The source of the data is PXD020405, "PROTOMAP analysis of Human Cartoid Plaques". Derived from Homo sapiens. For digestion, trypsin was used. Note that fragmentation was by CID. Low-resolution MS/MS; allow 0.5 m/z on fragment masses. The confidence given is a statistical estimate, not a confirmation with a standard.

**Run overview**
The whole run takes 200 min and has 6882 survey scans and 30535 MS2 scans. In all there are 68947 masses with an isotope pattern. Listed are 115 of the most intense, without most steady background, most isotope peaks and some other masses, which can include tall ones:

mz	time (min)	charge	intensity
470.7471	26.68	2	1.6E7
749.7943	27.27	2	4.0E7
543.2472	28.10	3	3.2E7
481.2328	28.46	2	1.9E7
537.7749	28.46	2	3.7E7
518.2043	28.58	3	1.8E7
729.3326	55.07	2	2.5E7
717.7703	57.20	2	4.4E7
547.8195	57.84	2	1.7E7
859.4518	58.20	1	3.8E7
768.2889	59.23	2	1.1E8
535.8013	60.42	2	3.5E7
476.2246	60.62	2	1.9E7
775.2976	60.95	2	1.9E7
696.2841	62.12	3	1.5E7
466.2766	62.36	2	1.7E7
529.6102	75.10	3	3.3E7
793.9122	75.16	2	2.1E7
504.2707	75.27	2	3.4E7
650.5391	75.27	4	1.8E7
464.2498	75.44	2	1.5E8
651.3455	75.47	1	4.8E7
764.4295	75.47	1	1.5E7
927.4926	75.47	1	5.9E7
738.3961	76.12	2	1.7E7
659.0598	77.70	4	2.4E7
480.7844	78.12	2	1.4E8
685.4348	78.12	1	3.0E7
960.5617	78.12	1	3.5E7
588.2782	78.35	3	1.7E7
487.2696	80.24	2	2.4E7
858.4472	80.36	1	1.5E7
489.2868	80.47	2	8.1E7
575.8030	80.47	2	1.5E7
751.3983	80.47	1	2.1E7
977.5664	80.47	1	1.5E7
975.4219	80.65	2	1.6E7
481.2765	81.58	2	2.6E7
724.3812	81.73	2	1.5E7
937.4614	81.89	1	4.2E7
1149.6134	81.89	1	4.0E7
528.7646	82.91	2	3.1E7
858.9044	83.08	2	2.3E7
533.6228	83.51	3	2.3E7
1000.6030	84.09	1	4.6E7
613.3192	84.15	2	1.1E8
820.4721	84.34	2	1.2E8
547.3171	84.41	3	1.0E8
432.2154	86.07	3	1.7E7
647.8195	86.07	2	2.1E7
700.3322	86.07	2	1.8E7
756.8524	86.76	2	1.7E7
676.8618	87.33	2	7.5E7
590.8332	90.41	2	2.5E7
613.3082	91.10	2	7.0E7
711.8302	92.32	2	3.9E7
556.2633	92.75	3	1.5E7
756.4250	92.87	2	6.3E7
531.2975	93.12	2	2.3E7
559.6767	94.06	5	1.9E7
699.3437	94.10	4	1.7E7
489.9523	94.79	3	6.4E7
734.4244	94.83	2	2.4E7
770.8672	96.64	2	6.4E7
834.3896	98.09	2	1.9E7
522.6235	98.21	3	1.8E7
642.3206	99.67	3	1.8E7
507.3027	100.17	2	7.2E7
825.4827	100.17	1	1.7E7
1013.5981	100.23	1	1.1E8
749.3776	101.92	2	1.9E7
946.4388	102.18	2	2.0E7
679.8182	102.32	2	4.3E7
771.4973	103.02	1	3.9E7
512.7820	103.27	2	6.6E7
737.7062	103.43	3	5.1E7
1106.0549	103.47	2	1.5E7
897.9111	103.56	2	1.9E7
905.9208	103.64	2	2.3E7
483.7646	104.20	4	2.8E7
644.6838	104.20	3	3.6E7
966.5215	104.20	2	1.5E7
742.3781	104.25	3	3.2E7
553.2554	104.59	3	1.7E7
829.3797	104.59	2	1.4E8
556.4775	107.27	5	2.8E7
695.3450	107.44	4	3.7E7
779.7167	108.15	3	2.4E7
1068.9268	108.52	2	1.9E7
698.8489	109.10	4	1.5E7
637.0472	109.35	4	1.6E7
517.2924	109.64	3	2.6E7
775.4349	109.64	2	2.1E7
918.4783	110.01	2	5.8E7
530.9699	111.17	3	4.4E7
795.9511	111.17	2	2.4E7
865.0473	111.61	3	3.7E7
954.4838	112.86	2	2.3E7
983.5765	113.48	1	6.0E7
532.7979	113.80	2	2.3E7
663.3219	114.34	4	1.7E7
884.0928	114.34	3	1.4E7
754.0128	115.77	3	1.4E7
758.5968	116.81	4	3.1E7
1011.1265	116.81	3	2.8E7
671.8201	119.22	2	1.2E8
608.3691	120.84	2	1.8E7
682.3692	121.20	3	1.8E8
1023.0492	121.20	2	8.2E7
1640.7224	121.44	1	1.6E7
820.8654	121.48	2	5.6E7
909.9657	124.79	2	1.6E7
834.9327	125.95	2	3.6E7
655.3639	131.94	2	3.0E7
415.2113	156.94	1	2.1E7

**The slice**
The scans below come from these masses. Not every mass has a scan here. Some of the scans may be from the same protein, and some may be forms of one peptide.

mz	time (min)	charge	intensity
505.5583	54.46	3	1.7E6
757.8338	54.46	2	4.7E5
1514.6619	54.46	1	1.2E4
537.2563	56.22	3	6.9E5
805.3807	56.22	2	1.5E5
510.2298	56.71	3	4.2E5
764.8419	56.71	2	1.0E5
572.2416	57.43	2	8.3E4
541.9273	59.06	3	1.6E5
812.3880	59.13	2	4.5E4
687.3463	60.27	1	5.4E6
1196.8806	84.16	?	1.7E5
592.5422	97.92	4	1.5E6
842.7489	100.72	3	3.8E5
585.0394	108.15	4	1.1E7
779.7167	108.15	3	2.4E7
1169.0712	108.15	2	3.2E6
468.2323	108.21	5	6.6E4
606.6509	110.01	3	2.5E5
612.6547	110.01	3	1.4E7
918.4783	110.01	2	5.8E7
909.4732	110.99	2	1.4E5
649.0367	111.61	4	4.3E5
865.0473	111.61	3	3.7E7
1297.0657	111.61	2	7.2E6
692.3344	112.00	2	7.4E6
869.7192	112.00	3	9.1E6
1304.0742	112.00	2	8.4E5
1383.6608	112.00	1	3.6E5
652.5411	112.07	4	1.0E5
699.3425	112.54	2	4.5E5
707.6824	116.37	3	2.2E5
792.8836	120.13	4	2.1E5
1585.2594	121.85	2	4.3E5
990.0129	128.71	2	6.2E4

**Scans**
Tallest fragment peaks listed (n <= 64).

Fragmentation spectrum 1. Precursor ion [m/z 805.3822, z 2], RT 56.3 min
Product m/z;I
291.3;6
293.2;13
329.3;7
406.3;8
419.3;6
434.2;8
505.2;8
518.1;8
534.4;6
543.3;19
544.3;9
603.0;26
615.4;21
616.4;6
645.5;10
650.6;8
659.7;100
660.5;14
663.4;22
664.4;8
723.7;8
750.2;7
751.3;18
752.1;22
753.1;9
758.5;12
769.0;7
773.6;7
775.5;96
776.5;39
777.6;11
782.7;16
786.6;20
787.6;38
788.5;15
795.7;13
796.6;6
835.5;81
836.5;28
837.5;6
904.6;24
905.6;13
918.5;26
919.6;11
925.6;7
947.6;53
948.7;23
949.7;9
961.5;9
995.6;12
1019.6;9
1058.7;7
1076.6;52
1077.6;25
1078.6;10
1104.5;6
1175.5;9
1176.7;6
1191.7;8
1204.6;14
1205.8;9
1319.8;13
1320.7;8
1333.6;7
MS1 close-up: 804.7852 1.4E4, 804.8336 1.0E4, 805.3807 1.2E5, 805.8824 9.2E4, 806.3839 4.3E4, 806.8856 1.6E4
Suggested sequence: YEIKEGDC[Carbamidomethyl]PVQSGK
ID confidence: 0.99
Could also be: none
Protein: Kininogen-1 (KNG1, P01042)
Explained peaks: 291.3 = y3+, 293.2 = b2+, 406.3 = b3+, 419.3 = y4+, 534.4 = b4+, 603.0 = y11++, 615.4 = y6+, 616.4 = y6+ 13C, 645.5 = b5-H2O+, 650.6 = y12-H2O++, 659.7 = y12++, 663.4 = b5+, 664.4 = b5+ 13C, 775.5 = y7+, 776.5 = y7+ 13C, 835.5 = b7+, 836.5 = b7+ 13C, 947.6 = y9+, 948.7 = y9+ 13C, 995.6 = b8+, 1058.7 = y10-H2O+, 1076.6 = y10+, 1077.6 = y10+ 13C, 1191.7 = b10+, 1204.6 = y11+, 1205.8 = y11+ 13C, 1319.8 = b11+, 1320.7 = b11+ 13C

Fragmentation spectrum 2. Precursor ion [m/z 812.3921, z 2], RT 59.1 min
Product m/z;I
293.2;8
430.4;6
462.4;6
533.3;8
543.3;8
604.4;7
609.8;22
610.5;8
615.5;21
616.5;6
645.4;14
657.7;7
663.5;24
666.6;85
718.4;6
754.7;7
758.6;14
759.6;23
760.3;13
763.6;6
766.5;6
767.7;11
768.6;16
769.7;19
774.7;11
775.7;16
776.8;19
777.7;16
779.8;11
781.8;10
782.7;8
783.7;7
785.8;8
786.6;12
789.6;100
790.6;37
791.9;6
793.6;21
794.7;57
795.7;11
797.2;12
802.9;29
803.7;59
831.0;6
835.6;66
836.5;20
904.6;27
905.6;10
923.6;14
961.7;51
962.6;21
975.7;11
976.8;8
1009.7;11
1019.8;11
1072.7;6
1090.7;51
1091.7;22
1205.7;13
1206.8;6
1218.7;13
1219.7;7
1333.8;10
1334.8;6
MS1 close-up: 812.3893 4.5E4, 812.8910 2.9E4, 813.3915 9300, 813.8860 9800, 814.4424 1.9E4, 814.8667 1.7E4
Relative to scan 1, this peptide measures about 14.02 Da heavier. The peaks in common include that scan's b2+, b5+, b7+ and y6+. Moved by the same mass: that scan's b8+ to 1009.7, b10+ to 1205.7, b11+ to 1333.8, y7+ to 789.6, y9+ to 961.7.
Suggested sequence: YEIKEGDC[Propionamide]PVQSGK
ID confidence: 0.90
Could also be: none
Protein: Kininogen-1 (KNG1, P01042)
Explained peaks: 293.2 = b2+, 615.5 = y6+, 616.5 = y6+ 13C, 645.4 = b5-H2O+, 657.7 = y12-H2O++, 663.5 = b5+, 666.6 = y12++, 789.6 = y7+, 790.6 = y7+ 13C, 803.7 = prec-H2O++, 835.6 = b7+, 836.5 = b7+ 13C, 904.6 = y8+, 905.6 = y8+ 13C, 961.7 = y9+, 962.6 = y9+ 13C, 1009.7 = b8+, 1072.7 = y10-H2O+, 1090.7 = y10+, 1091.7 = y10+ 13C, 1205.7 = b10+, 1206.8 = b10+ 13C, 1218.7 = y11+, 1219.7 = y11+ 13C, 1333.8 = b11+, 1334.8 = b11+ 13C

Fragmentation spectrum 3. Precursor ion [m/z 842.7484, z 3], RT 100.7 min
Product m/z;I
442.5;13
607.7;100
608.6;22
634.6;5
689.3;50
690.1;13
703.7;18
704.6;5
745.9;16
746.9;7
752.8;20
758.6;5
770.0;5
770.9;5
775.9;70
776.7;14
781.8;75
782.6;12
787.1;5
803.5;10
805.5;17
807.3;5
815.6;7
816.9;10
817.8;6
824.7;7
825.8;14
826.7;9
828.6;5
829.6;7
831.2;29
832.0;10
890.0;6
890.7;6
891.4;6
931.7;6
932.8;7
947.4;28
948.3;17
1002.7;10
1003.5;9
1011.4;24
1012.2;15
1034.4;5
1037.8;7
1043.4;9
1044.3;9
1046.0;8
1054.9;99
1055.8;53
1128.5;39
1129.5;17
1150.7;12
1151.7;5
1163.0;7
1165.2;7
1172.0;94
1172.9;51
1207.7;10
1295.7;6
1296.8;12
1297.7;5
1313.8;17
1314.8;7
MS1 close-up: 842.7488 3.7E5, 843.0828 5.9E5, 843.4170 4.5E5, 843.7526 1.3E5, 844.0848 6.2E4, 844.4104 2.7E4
Suggested sequence: no confident match

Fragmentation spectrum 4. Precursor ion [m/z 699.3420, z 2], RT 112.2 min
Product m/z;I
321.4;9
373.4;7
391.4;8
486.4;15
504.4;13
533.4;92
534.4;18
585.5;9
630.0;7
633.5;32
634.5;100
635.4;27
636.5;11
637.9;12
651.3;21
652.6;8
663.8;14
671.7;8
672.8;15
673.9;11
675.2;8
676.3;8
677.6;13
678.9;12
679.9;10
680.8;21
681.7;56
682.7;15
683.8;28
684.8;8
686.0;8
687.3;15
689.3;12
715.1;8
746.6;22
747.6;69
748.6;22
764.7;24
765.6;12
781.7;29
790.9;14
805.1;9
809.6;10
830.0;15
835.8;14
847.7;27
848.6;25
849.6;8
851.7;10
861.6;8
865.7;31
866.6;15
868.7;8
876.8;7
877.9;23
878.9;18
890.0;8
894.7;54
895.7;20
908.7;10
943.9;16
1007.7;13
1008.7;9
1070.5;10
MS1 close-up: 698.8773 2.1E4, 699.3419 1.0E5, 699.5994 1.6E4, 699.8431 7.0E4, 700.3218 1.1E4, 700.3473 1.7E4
Suggested sequence: ENFLFLTPDC[Propionamide]K
ID confidence: 0.75
Could also be: other 0.25
Protein: Kininogen-1 (KNG1, P01042), if the peptide is right
Explained peaks: 321.4 = y2+, 373.4 = b3-H2O+, 391.4 = b3+, 486.4 = b4-H2O+, 504.4 = b4+, 533.4 = y4+, 534.4 = y4+ 13C, 633.5 = b5-H2O+, 634.5 = y5+, 635.4 = y5+ 13C, 651.3 = b5+, 746.6 = b6-H2O+, 747.6 = y6+, 748.6 = y6+ 13C, 764.7 = b6+, 765.6 = b6+ 13C, 847.7 = b7-H2O+, 865.7 = b7+, 866.6 = b7+ 13C, 876.8 = y7-H2O+, 894.7 = y7+, 895.7 = y7+ 13C, 1007.7 = y8+, 1008.7 = y8+ 13C

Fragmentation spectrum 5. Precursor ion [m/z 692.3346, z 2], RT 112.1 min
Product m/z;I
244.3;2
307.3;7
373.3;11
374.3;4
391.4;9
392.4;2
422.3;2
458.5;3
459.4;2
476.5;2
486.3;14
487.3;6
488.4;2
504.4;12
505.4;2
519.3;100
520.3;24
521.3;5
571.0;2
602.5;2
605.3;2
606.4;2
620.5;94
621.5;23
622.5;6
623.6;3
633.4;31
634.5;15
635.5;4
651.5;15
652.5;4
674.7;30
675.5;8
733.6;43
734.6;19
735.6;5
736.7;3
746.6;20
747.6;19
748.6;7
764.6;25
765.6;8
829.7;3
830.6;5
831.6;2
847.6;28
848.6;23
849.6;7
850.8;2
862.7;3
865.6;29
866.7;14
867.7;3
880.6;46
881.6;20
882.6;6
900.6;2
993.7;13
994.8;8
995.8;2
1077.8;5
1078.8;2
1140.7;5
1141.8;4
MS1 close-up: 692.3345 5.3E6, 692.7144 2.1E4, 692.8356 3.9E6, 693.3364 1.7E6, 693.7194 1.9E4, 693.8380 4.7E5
Suggested sequence: ENFLFLTPDC[Carbamidomethyl]K
ID confidence: 0.99
Could also be: none
Protein: Kininogen-1 (KNG1, P01042)
Explained peaks: 244.3 = b2+, 307.3 = y2+, 373.3 = b3-H2O+, 391.4 = b3+, 392.4 = b3+ 13C, 422.3 = y3+, 476.5 = a4+, 486.3 = b4-H2O+, 504.4 = b4+, 505.4 = b4+ 13C, 519.3 = y4+, 520.3 = y4+ 13C, 571.0 = y9++, 602.5 = y5-H2O+, 620.5 = y5+, 621.5 = y5+ 13C, 633.4 = b5-H2O+, 651.5 = b5+, 652.5 = b5+ 13C, 733.6 = y6+, 734.6 = y6+ 13C, 746.6 = b6-H2O+, 764.6 = b6+, 765.6 = b6+ 13C, 847.6 = b7-H2O+, 862.7 = y7-H2O+, 865.6 = b7+, 866.7 = b7+ 13C, 880.6 = y7+, 881.6 = y7+ 13C, 993.7 = y8+, 994.8 = y8+ 13C, 1077.8 = b9+, 1078.8 = b9+ 13C, 1140.7 = y9+, 1141.8 = y9+ 13C

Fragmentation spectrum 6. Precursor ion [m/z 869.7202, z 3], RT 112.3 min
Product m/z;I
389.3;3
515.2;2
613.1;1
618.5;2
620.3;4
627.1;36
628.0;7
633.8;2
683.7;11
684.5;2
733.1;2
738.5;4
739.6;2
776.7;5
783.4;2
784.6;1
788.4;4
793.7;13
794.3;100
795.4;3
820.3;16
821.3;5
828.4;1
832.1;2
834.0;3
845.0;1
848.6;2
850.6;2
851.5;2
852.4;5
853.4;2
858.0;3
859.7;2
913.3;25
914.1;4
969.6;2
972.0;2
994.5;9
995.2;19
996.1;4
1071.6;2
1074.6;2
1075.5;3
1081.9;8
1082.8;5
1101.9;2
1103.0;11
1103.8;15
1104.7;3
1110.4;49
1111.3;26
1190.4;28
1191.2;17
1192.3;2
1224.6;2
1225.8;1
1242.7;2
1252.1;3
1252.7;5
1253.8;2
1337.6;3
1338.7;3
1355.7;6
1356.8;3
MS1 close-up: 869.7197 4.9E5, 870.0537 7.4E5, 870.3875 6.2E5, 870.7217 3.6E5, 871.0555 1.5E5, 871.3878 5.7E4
Suggested sequence: DLC[Propionamide]GC[Carbamidomethyl]YSVSSVLPGC[Carbamidomethyl]AEPWNHGK
ID confidence: 0.90
Could also be: none
Protein: Immunoglobulin heavy constant alpha 1 (IGHA1, P01876)
Explained peaks: 620.3 = b5+, 627.1 = y11++, 683.7 = y12++, 738.5 = y6+, 739.6 = y6+ 13C, 776.7 = y14++, 783.4 = b6+, 784.6 = b6+ 13C, 820.3 = y15++, 852.4 = b7-H2O+, 853.4 = b7-H2O+ 13C, 913.3 = y17++, 994.5 = y18++, 1074.6 = y19++, 1103.0 = y20++, 1190.4 = y21++, 1224.6 = b11-H2O+, 1225.8 = b11-H2O+ 13C, 1242.7 = b11+, 1252.7 = y11+, 1253.8 = y11+ 13C, 1355.7 = b12+, 1356.8 = b12+ 13C

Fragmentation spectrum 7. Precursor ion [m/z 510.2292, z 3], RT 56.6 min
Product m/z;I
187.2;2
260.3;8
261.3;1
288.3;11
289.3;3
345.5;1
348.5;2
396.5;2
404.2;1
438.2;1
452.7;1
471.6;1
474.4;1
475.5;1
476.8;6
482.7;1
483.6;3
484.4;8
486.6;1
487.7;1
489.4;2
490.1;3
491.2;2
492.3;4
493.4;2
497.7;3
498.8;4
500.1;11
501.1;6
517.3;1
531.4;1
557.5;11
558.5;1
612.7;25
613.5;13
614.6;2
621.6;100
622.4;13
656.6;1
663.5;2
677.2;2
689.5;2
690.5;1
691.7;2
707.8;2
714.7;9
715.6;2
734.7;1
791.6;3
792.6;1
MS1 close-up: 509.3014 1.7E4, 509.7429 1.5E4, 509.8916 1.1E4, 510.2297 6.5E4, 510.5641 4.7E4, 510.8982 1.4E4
Suggested sequence: TWQDC[Carbamidomethyl]E[Methyl]YKDAAK
ID confidence: 0.50
Could also be: TWQD[Methyl]C[Carbamidomethyl]EYKDAAK 0.25; TWQDC[Carbamidomethyl]EYK[Methyl]DAAK 0.10; TWQDC[Carbamidomethyl]EYKD[Methyl]AAK 0.05
Protein: Kininogen-1 (KNG1, P01042)
Explained peaks, assuming the first: 288.3 = b2+, 476.8 = y11+++, 500.1 = y8++, 557.5 = y9++, 621.6 = y10++, 714.7 = y11++

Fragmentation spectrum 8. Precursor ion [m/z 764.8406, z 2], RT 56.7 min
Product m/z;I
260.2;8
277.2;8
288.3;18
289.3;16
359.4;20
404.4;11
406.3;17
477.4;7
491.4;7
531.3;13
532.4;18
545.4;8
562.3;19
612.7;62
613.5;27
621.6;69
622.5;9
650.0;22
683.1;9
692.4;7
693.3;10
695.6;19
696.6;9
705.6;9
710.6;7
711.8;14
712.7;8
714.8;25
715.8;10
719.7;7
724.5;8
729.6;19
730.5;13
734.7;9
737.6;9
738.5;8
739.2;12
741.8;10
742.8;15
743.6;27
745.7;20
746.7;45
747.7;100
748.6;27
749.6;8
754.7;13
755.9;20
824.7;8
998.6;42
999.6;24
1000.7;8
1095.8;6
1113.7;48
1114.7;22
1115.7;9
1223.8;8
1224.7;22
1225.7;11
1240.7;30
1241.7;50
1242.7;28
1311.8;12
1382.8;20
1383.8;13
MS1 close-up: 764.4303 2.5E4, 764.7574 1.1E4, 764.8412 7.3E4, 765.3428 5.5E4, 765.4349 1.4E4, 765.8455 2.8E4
Suggested sequence: TWQDC[Propionamide]EYKDAAK
ID confidence: 0.90
Could also be: none
Protein: Kininogen-1 (KNG1, P01042)
Explained peaks: 260.2 = a2+, 288.3 = b2+, 289.3 = y3+, 404.4 = y4+, 531.3 = b4+, 532.4 = y5+, 621.6 = y10++, 695.6 = y6+, 696.6 = y6+ 13C, 705.6 = y11-H2O++ or b5+, 714.8 = y11++, 755.9 = prec-H2O++, 824.7 = y7+, 998.6 = y8+, 999.6 = y8+ 13C, 1095.8 = y9-H2O+, 1113.7 = y9+, 1114.7 = y9+ 13C, 1224.7 = y10-NH3+, 1225.7 = y10-NH3+ 13C, 1240.7 = b9+, 1241.7 = y10+, 1242.7 = y10+ 13C, 1311.8 = b10+, 1382.8 = b11+, 1383.8 = b11+ 13C

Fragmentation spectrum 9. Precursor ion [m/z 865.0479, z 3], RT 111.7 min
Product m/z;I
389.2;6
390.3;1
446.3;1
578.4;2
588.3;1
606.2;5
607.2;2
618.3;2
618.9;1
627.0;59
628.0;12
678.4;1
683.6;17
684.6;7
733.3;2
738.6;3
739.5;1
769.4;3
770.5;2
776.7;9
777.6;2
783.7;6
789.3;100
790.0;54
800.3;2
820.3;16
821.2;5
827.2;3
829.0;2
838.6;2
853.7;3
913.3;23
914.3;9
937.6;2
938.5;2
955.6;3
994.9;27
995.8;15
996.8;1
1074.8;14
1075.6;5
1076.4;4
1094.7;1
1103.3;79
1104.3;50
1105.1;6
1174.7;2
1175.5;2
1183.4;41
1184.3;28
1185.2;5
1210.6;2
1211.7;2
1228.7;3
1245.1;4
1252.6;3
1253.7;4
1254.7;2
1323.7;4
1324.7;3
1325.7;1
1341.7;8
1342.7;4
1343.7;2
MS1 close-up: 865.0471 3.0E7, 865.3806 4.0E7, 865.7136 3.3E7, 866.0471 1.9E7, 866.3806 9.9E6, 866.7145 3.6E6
Relative to scan 6, the neutral mass is about 14.02 Da lighter. Recurring here: that scan's y11++, y12++, y14++, y15++, y17++, y18++, y19++ and y20++. Moved by the same mass, divided by the ion's charge: that scan's b5+ to 606.2, b6+ to 769.4, b11+ to 1228.7, b12+ to 1341.7, y21++ to 1183.4.
Suggested sequence: DLC[Carbamidomethyl]GC[Carbamidomethyl]YSVSSVLPGC[Carbamidomethyl]AEPWNHGK
ID confidence: 0.99
Could also be: none
Protein: Immunoglobulin heavy constant alpha 1 (IGHA1, P01876)
Explained peaks: 389.2 = b3+, 390.3 = b3+ 13C, 606.2 = b5+, 607.2 = b5+ 13C, 627.0 = y11++, 683.6 = y12++, 738.6 = y6+, 739.5 = y6+ 13C, 769.4 = b6+, 770.5 = b6+ 13C, 776.7 = y14++, 789.3 = y21+++, 820.3 = y15++, 913.3 = y17++, 955.6 = b8+, 994.9 = y18++, 1074.8 = y19++, 1103.3 = y20++, 1183.4 = y21++, 1210.6 = b11-H2O+, 1211.7 = b11-H2O+ 13C, 1228.7 = b11+, 1252.6 = y11+, 1323.7 = b12-H2O+, 1324.7 = b12-H2O+ 13C, 1341.7 = b12+, 1342.7 = b12+ 13C

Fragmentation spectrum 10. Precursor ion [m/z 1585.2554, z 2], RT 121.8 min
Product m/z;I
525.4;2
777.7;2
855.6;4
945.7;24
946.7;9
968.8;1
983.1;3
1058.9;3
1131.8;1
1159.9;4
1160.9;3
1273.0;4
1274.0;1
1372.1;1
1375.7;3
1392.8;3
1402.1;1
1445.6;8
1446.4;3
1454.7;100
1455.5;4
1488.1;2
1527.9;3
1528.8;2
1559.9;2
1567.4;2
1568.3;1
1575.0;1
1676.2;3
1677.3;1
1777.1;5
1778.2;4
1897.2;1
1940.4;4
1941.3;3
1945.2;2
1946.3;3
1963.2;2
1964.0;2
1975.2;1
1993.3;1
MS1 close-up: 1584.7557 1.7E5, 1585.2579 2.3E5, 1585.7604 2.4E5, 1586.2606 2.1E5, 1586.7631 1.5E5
Suggested sequence: NFPPSQDASGDLYTTSSQLTLPATQC[Carbamidomethyl]LAGK with an M+1 precursor
ID confidence: 0.50
Could also be: NFPPSQ[Deamidated]DASGDLYTTSSQLTLPATQC[Carbamidomethyl]LAGK 0.10; N[Deamidated]FPPSQDASGDLYTTSSQLTLPATQC[Carbamidomethyl]LAGK 0.10; NFPPSQDASGDLYTTSSQ[Deamidated]LTLPATQC[Carbamidomethyl]LAGK 0.05; other 0.25
Protein: Immunoglobulin heavy constant alpha 1 (IGHA1, P01876), if the peptide is right
Explained peaks, assuming the first: 525.4 = b5-H2O+, 777.7 = y7+, 945.7 = y9+, 946.7 = y9+ 13C, 1058.9 = y10+, 1159.9 = y11+, 1160.9 = y11+ 13C, 1273.0 = y12+, 1274.0 = y12+ 13C, 1375.7 = b13-NH3+, 1392.8 = b13+, 1445.6 = y28-H2O++, 1454.7 = y28++, 1488.1 = y14+, 1527.9 = y29++, 1676.2 = y16+, 1677.3 = y16+ 13C, 1777.1 = y17+, 1778.2 = y17+ 13C, 1940.4 = y18+, 1941.3 = y18+ 13C

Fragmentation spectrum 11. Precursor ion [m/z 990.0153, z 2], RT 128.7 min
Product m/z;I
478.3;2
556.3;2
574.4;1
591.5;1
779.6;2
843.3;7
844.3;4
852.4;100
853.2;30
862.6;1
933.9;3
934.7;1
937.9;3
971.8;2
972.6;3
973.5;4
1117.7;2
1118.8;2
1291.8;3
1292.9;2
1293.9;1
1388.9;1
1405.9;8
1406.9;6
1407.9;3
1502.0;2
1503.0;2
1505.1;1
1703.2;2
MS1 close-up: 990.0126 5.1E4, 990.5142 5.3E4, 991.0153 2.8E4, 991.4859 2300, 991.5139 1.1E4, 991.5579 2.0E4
Suggested sequence: IYPTVNC[Propionamide]QPLGMISLMK
ID confidence: 0.90
Could also be: none
Protein: Kininogen-1 (KNG1, P01042)
Explained peaks: 478.3 = y4+, 591.5 = y5+, 779.6 = y7+, 843.3 = y15-H2O++, 852.4 = y15++, 862.6 = b7+, 933.9 = y16++, 973.5 = b8-NH3+, 1291.8 = y11+, 1292.9 = y11+ 13C, 1405.9 = y12+, 1406.9 = y12+ 13C, 1502.0 = b13+, 1503.0 = b13+ 13C

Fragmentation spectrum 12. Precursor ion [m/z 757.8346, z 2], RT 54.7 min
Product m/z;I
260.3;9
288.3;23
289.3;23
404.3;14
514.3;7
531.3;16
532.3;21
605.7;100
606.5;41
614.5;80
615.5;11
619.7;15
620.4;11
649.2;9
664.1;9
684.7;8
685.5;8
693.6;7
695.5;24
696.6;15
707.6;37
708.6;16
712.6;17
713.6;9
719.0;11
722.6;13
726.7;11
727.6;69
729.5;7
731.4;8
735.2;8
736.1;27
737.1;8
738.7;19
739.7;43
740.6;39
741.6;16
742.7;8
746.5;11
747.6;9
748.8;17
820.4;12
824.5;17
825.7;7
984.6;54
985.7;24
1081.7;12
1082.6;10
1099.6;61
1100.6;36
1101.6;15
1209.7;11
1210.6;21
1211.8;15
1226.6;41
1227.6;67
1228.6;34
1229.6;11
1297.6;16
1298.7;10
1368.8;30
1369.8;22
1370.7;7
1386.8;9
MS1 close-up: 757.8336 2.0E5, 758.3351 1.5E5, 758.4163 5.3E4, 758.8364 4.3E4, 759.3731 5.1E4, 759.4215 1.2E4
Relative to scan 8, this peptide measures about 14.01 Da lighter. Shared peaks include that scan's b2+, b4+, y3+, y4+, y5+, y6+ and y7+. Shifted by that mass: that scan's b9+ to 1226.6, b10+ to 1297.6, b11+ to 1368.8, y8+ to 984.6, y9+ to 1099.6.
Suggested sequence: TWQDC[Carbamidomethyl]EYKDAAK
ID confidence: 0.99
Could also be: none
Protein: Kininogen-1 (KNG1, P01042)
Explained peaks: 260.3 = a2+, 288.3 = b2+, 289.3 = y3+, 404.3 = y4+, 514.3 = b4-NH3+, 531.3 = b4+, 532.3 = y5+, 614.5 = y10++, 695.5 = y6+, 707.6 = y11++, 748.8 = prec-H2O++, 820.4 = b6+, 824.5 = y7+, 825.7 = y7+ 13C, 984.6 = y8+, 985.7 = y8+ 13C, 1099.6 = y9+, 1100.6 = y9+ 13C, 1209.7 = y10-H2O+ or b9-NH3+, 1210.6 = y10-NH3+, 1211.8 = y10-NH3+ 13C, 1226.6 = b9+, 1227.6 = y10+, 1228.6 = y10+ 13C, 1297.6 = b10+, 1298.7 = b10+ 13C, 1368.8 = b11+, 1369.8 = b11+ 13C

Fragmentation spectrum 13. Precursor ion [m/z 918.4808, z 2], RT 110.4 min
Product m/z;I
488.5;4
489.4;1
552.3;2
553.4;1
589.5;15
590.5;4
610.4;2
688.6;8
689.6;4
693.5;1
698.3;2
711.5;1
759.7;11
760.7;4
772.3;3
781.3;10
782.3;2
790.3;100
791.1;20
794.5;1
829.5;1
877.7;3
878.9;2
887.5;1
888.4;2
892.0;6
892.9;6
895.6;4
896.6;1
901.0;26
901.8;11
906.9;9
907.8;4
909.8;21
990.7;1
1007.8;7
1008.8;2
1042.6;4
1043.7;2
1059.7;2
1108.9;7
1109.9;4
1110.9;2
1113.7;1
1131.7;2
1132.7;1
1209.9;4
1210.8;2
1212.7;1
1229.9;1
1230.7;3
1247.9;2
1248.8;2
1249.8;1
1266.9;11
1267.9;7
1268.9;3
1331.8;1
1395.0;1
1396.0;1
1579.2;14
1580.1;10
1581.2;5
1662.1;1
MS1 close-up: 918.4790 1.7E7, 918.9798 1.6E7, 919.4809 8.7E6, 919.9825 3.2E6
Suggested sequence: QEPSQGTTTFAVTSILR
ID confidence: 0.99
Could also be: none
Protein: Immunoglobulin heavy constant alpha 1 (IGHA1, P01876)
Explained peaks: 488.5 = y4+, 489.4 = y4+ 13C, 552.3 = b5-H2O+, 589.5 = y5+, 590.5 = y5+ 13C, 610.4 = b6-NH3+, 688.6 = y6+, 689.6 = y6+ 13C, 711.5 = b7-NH3+, 759.7 = y7+, 760.7 = y7+ 13C, 781.3 = y15-H2O++, 790.3 = y15++, 906.9 = y8+, 907.8 = y8+ 13C, 909.8 = prec-H2O++, 1007.8 = y9+, 1008.8 = y9+ 13C, 1108.9 = y10+, 1109.9 = y10+ 13C, 1209.9 = y11+, 1210.8 = y11+ 13C, 1230.7 = b12-NH3+, 1247.9 = b12+, 1266.9 = y12+, 1267.9 = y12+ 13C, 1579.2 = y15+, 1580.1 = y15+ 13C

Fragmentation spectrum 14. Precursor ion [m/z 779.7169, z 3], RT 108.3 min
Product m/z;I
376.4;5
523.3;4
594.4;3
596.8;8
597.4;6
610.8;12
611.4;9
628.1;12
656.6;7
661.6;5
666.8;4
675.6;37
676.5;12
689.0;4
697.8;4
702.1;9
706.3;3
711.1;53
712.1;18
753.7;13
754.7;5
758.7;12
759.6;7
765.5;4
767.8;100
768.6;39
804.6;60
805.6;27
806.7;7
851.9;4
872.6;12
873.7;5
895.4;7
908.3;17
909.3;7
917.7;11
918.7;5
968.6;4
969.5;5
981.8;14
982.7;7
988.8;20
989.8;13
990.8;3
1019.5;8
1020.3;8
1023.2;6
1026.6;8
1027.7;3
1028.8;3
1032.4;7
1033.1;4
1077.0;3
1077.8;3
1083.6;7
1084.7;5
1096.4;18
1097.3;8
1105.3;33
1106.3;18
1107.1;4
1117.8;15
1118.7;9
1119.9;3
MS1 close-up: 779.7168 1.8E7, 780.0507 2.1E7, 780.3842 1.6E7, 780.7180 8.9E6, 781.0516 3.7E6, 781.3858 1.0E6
Suggested sequence: KGDTFSC[Carbamidomethyl]MVGHEALPLAFTQK
ID confidence: 0.99
Could also be: none
Protein: Immunoglobulin heavy constant alpha 1 (IGHA1, P01876)
Explained peaks: 376.4 = y3+, 523.3 = y4+, 594.4 = y5+, 610.8 = b11++, 628.1 = y11++, 656.6 = y12++, 675.6 = b12++, 702.1 = b13-H2O++, 711.1 = b13++, 758.7 = b14-H2O++, 767.8 = b14++, 804.6 = y7+, 805.6 = y7+ 13C, 872.6 = b16++, 908.3 = b17++, 917.7 = y8+, 918.7 = y8+ 13C, 968.6 = y17++, 981.8 = b18++, 988.8 = y9+, 989.8 = y9+ 13C, 1026.6 = b9+, 1027.7 = b9+ 13C, 1083.6 = b10+, 1084.7 = b10+ 13C, 1096.4 = b20++ or y20-H2O++, 1105.3 = y20++, 1117.8 = y10+, 1118.7 = y10+ 13C

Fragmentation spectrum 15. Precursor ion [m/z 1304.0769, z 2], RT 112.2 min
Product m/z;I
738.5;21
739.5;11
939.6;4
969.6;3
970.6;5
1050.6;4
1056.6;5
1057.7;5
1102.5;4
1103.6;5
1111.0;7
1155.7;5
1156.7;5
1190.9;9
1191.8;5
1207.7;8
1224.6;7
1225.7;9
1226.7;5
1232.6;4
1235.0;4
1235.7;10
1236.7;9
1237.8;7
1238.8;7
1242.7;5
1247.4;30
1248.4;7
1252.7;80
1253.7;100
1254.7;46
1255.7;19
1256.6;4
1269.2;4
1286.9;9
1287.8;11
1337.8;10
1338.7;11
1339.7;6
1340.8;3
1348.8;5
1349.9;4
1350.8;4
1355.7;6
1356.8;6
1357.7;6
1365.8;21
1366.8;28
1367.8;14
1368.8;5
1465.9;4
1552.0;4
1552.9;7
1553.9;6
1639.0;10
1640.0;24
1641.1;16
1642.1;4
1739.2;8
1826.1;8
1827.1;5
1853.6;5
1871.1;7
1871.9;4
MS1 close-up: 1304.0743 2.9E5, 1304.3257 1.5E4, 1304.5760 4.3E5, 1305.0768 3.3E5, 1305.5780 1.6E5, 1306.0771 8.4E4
Suggested sequence: not identified

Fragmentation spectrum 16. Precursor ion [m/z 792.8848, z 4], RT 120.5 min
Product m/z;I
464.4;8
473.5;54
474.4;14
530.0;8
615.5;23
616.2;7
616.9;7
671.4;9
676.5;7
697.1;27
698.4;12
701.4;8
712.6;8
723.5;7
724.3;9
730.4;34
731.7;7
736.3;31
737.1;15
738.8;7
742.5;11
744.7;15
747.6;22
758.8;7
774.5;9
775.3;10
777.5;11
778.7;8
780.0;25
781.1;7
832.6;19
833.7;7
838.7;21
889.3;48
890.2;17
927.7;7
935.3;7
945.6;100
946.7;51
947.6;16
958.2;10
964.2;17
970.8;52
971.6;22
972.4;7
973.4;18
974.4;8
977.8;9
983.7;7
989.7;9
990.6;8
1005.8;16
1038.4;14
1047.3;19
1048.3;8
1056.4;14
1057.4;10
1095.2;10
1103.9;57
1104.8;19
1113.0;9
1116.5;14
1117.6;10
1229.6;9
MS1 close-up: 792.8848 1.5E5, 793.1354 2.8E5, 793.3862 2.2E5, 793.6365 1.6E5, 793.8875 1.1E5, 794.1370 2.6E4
Suggested sequence: NFPPSQDASGDLYTTSSQLTLPATQC[Carbamidomethyl]LAGK
ID confidence: 0.90
Could also be: none
Protein: Immunoglobulin heavy constant alpha 1 (IGHA1, P01876)
Explained peaks: 473.5 = y9++, 530.0 = y10++, 671.4 = b6+, 676.5 = y6+, 777.5 = y7+, 832.6 = b16-H2O++, 838.7 = y16++, 889.3 = y17++, 945.6 = y9+, 946.7 = y9+ 13C, 970.8 = y18++, 1005.8 = b19++, 1056.4 = b20++, 1103.9 = b21-H2O++ or y21-H2O++, 1116.5 = b11+, 1117.6 = b11+ 13C, 1229.6 = b12+

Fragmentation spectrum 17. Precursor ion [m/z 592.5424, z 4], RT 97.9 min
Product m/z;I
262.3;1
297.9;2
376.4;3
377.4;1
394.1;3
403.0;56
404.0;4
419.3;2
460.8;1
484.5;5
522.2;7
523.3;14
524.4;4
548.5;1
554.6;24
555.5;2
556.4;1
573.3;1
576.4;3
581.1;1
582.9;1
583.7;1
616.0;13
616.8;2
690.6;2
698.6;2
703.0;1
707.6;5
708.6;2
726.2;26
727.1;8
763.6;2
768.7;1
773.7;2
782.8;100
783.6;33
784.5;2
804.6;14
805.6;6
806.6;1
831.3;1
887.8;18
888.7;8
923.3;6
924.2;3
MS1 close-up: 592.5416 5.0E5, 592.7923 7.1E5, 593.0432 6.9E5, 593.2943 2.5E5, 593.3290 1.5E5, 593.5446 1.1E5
Suggested sequence: unknown

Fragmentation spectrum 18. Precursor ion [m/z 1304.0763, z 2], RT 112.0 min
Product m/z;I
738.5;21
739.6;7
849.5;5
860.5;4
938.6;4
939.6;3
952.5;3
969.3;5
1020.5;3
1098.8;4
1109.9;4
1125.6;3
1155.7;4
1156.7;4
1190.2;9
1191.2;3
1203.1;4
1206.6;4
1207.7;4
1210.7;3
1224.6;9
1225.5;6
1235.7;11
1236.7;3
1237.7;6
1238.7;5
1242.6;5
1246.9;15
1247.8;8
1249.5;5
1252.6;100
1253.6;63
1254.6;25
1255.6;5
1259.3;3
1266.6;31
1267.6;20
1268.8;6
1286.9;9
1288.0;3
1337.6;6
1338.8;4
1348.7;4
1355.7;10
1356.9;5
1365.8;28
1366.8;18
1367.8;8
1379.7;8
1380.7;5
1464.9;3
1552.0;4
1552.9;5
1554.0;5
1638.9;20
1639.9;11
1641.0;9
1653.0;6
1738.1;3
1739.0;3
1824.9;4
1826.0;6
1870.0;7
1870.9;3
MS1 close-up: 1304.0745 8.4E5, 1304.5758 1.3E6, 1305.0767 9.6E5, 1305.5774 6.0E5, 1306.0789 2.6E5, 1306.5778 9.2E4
Suggested sequence: none found

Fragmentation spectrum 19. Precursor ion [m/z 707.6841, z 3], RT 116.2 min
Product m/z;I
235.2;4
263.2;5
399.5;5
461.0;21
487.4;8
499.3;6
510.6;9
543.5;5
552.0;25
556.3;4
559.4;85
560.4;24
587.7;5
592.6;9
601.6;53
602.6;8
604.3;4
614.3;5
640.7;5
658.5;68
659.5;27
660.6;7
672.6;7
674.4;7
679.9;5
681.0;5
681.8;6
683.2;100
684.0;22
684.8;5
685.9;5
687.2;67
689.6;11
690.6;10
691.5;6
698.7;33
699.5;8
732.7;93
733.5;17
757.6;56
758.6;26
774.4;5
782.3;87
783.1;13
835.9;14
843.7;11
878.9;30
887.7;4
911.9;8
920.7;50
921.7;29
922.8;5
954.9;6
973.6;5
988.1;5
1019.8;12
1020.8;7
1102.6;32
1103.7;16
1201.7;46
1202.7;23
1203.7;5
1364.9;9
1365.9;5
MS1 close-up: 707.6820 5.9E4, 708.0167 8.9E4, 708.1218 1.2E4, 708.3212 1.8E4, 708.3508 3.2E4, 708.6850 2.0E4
Suggested sequence: unassigned

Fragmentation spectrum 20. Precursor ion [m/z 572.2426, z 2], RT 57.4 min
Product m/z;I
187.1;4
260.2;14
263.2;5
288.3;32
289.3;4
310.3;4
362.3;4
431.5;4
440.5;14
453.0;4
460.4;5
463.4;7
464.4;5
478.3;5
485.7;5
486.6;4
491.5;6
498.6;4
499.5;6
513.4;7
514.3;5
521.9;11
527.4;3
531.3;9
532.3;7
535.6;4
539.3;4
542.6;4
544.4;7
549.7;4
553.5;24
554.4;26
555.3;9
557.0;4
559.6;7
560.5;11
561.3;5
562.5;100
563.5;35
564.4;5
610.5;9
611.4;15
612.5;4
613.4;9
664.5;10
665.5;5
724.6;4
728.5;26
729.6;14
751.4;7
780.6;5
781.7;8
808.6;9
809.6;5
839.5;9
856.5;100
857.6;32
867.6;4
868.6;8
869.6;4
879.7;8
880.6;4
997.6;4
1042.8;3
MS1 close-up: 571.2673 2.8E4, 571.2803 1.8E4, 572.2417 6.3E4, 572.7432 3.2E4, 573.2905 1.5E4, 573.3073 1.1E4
Compared with scan 12, the neutral mass is about 371.18 Da lighter. The peaks in common include that scan's b2+ and b4+. Moved by the same mass, divided by the ion's charge: that scan's b11+ to 997.6 (b7+ here), y8+ to 613.4 (y4+ here), y9+ to 728.5 (y5+ here), y10+ to 856.5 (y6+ here), y11++ to 521.9 (y7++ here).
Suggested sequence: TWQDC[Carbamidomethyl]E[Methyl]YK
ID confidence: 0.90
Could also be: none
Protein: Kininogen-1 (KNG1, P01042)
Explained peaks: 260.2 = a2+, 288.3 = b2+, 310.3 = y2+, 513.4 = b4-H2O+, 521.9 = y7++, 531.3 = b4+, 613.4 = y4+, 728.5 = y5+, 729.6 = y5+ 13C, 839.5 = y6-NH3+, 856.5 = y6+, 857.6 = y6+ 13C, 997.6 = b7+

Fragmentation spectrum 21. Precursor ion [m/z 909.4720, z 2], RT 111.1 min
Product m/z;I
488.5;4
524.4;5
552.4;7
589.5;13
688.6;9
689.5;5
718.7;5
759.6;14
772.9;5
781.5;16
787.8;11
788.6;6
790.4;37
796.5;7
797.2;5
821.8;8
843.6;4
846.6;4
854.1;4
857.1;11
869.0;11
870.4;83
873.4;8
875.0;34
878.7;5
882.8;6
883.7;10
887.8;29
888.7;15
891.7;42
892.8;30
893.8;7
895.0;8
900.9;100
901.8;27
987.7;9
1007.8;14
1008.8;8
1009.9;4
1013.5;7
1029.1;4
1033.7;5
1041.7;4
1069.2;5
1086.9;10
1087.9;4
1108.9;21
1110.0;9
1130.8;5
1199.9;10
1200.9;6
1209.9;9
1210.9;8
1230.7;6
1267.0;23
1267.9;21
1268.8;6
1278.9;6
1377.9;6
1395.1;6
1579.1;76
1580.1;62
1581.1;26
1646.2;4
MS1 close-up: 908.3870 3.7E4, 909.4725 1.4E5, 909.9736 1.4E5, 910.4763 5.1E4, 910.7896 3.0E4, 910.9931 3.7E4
Against scan 13, the neutral mass is about 18.02 Da lighter. Shared peaks include that scan's y6+, y7+, y9+, y10+, y11+, y12+, y15+ and y15++.
Suggested sequence: QE[Dehydrated]PSQGTTTFAVTSILR
ID confidence: 0.80
Could also be: QEPS[Dehydrated]QGTTTFAVTSILR 0.05; other 0.15
Protein: Immunoglobulin heavy constant alpha 1 (IGHA1, P01876)
Explained peaks, assuming the first: 488.5 = y4+, 524.4 = a5+, 552.4 = b5+, 589.5 = y5+, 688.6 = y6+, 689.5 = y6+ 13C, 759.6 = y7+, 790.4 = y15++, 900.9 = prec-H2O++, 1007.8 = y9+, 1008.8 = y9+ 13C, 1041.7 = b10-H2O+, 1108.9 = y10+, 1110.0 = y10+ 13C, 1130.8 = b11+, 1209.9 = y11+, 1210.9 = y11+ 13C, 1267.0 = y12+, 1267.9 = y12+ 13C, 1377.9 = y13-NH3+, 1395.1 = y13+, 1579.1 = y15+, 1580.1 = y15+ 13C

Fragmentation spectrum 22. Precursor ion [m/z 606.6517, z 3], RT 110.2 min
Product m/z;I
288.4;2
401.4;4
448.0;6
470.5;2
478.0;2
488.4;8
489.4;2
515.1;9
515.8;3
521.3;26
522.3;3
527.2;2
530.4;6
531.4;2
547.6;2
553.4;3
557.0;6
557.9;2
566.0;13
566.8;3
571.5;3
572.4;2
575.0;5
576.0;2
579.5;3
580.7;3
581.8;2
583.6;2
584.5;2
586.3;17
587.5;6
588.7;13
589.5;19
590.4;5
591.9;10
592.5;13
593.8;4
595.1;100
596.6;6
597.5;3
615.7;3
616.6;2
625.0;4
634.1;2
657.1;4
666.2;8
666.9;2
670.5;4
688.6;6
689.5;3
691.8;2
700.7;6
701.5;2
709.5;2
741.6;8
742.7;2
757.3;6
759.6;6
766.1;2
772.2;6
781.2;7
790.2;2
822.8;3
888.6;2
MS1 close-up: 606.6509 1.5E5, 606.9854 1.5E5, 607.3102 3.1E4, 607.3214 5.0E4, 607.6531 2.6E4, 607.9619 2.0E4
Suggested sequence: unidentified

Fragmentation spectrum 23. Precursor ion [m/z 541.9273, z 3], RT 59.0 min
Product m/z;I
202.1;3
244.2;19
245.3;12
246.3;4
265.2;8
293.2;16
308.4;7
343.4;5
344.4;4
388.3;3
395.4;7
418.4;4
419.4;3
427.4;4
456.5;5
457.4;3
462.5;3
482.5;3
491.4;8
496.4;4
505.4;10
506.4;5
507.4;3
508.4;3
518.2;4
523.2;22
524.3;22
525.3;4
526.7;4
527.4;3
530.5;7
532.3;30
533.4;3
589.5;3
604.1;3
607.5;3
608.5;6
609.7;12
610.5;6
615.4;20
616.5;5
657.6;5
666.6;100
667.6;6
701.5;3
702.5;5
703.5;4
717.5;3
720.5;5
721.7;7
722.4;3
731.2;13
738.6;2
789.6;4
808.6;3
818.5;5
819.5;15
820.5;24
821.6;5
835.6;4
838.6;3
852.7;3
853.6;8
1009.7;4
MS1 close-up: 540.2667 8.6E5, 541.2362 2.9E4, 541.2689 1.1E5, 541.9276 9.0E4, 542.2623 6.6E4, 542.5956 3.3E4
Same neutral mass as scan 2, at another charge and at about the same time. Shared peaks include that scan's b2+, y6+ and y12++.
Suggested sequence: YEIKEGDC[Propionamide]PVQSGK
ID confidence: 0.90
Could also be: none
Protein: Kininogen-1 (KNG1, P01042)
Explained peaks: 265.2 = a2+, 293.2 = b2+, 395.4 = y7++, 418.4 = b7++, 505.4 = b8++, 518.2 = y5+, 609.7 = y11++, 615.4 = y6+, 616.5 = y6+ 13C, 666.6 = y12++, 720.5 = b6+, 731.2 = y13++

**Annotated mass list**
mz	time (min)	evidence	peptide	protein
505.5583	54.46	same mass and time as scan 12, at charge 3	TWQDC[Carbamidomethyl]EYKDAAK	KNG1
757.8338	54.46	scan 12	TWQDC[Carbamidomethyl]EYKDAAK	KNG1
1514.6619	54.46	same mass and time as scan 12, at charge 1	TWQDC[Carbamidomethyl]EYKDAAK	KNG1
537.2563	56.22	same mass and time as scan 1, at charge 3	YEIKEGDC[Carbamidomethyl]PVQSGK	KNG1
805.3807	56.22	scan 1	YEIKEGDC[Carbamidomethyl]PVQSGK	KNG1
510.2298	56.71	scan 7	TWQDC[Carbamidomethyl]E[Methyl]YKDAAK (site uncertain)	KNG1
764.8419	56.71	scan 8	TWQDC[Propionamide]EYKDAAK	KNG1
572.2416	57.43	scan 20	TWQDC[Carbamidomethyl]E[Methyl]YK	KNG1
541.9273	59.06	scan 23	YEIKEGDC[Propionamide]PVQSGK	KNG1
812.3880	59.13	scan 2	YEIKEGDC[Propionamide]PVQSGK	KNG1
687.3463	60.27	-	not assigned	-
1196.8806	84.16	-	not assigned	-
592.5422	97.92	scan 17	not assigned	-
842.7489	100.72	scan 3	not assigned	-
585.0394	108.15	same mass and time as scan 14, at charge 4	KGDTFSC[Carbamidomethyl]MVGHEALPLAFTQK	IGHA1
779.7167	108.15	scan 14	KGDTFSC[Carbamidomethyl]MVGHEALPLAFTQK	IGHA1
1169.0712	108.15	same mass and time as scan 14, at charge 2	KGDTFSC[Carbamidomethyl]MVGHEALPLAFTQK	IGHA1
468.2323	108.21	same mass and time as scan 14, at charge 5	KGDTFSC[Carbamidomethyl]MVGHEALPLAFTQK	IGHA1
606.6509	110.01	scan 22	not assigned	-
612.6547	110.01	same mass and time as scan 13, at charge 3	QEPSQGTTTFAVTSILR	IGHA1
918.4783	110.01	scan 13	QEPSQGTTTFAVTSILR	IGHA1
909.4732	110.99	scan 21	QE[Dehydrated]PSQGTTTFAVTSILR (site uncertain)	IGHA1
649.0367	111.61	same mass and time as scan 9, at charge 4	DLC[Carbamidomethyl]GC[Carbamidomethyl]YSVSSVLPGC[Carbamidomethyl]AEPWNHGK	IGHA1
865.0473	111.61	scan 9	DLC[Carbamidomethyl]GC[Carbamidomethyl]YSVSSVLPGC[Carbamidomethyl]AEPWNHGK	IGHA1
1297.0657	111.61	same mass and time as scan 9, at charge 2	DLC[Carbamidomethyl]GC[Carbamidomethyl]YSVSSVLPGC[Carbamidomethyl]AEPWNHGK	IGHA1
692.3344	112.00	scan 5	ENFLFLTPDC[Carbamidomethyl]K	KNG1
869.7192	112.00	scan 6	DLC[Propionamide]GC[Carbamidomethyl]YSVSSVLPGC[Carbamidomethyl]AEPWNHGK	IGHA1
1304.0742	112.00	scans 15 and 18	not assigned	-
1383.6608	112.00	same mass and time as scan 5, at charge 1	ENFLFLTPDC[Carbamidomethyl]K	KNG1
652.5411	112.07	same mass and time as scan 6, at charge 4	DLC[Propionamide]GC[Carbamidomethyl]YSVSSVLPGC[Carbamidomethyl]AEPWNHGK	IGHA1
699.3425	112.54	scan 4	ENFLFLTPDC[Propionamide]K (uncertain)	KNG1, if the peptide is right
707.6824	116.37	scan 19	not assigned	-
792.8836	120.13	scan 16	NFPPSQDASGDLYTTSSQLTLPATQC[Carbamidomethyl]LAGK	IGHA1
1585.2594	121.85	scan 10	NFPPSQDASGDLYTTSSQLTLPATQC[Carbamidomethyl]LAGK with an M+1 precursor (uncertain)	IGHA1, if the peptide is right
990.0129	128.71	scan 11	IYPTVNC[Propionamide]QPLGMISLMK	KNG1

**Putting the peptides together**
- Scans 1, 2, 5, 7, 8, 11, 12, 20 and 23: 5 peptides of Kininogen-1 (KNG1, P01042). These scans cover residues 76-101, 209-219 and 364-380 of its 644 residues. Scan 4 may belong here too.
- Scans 6, 9, 13, 14, 16 and 21: 4 peptides of Immunoglobulin heavy constant alpha 1 (IGHA1, P01876). These scans cover residues 52-81, 178-200, 283-299 and 307-327 of its 398 residues. Scan 10 may belong here too.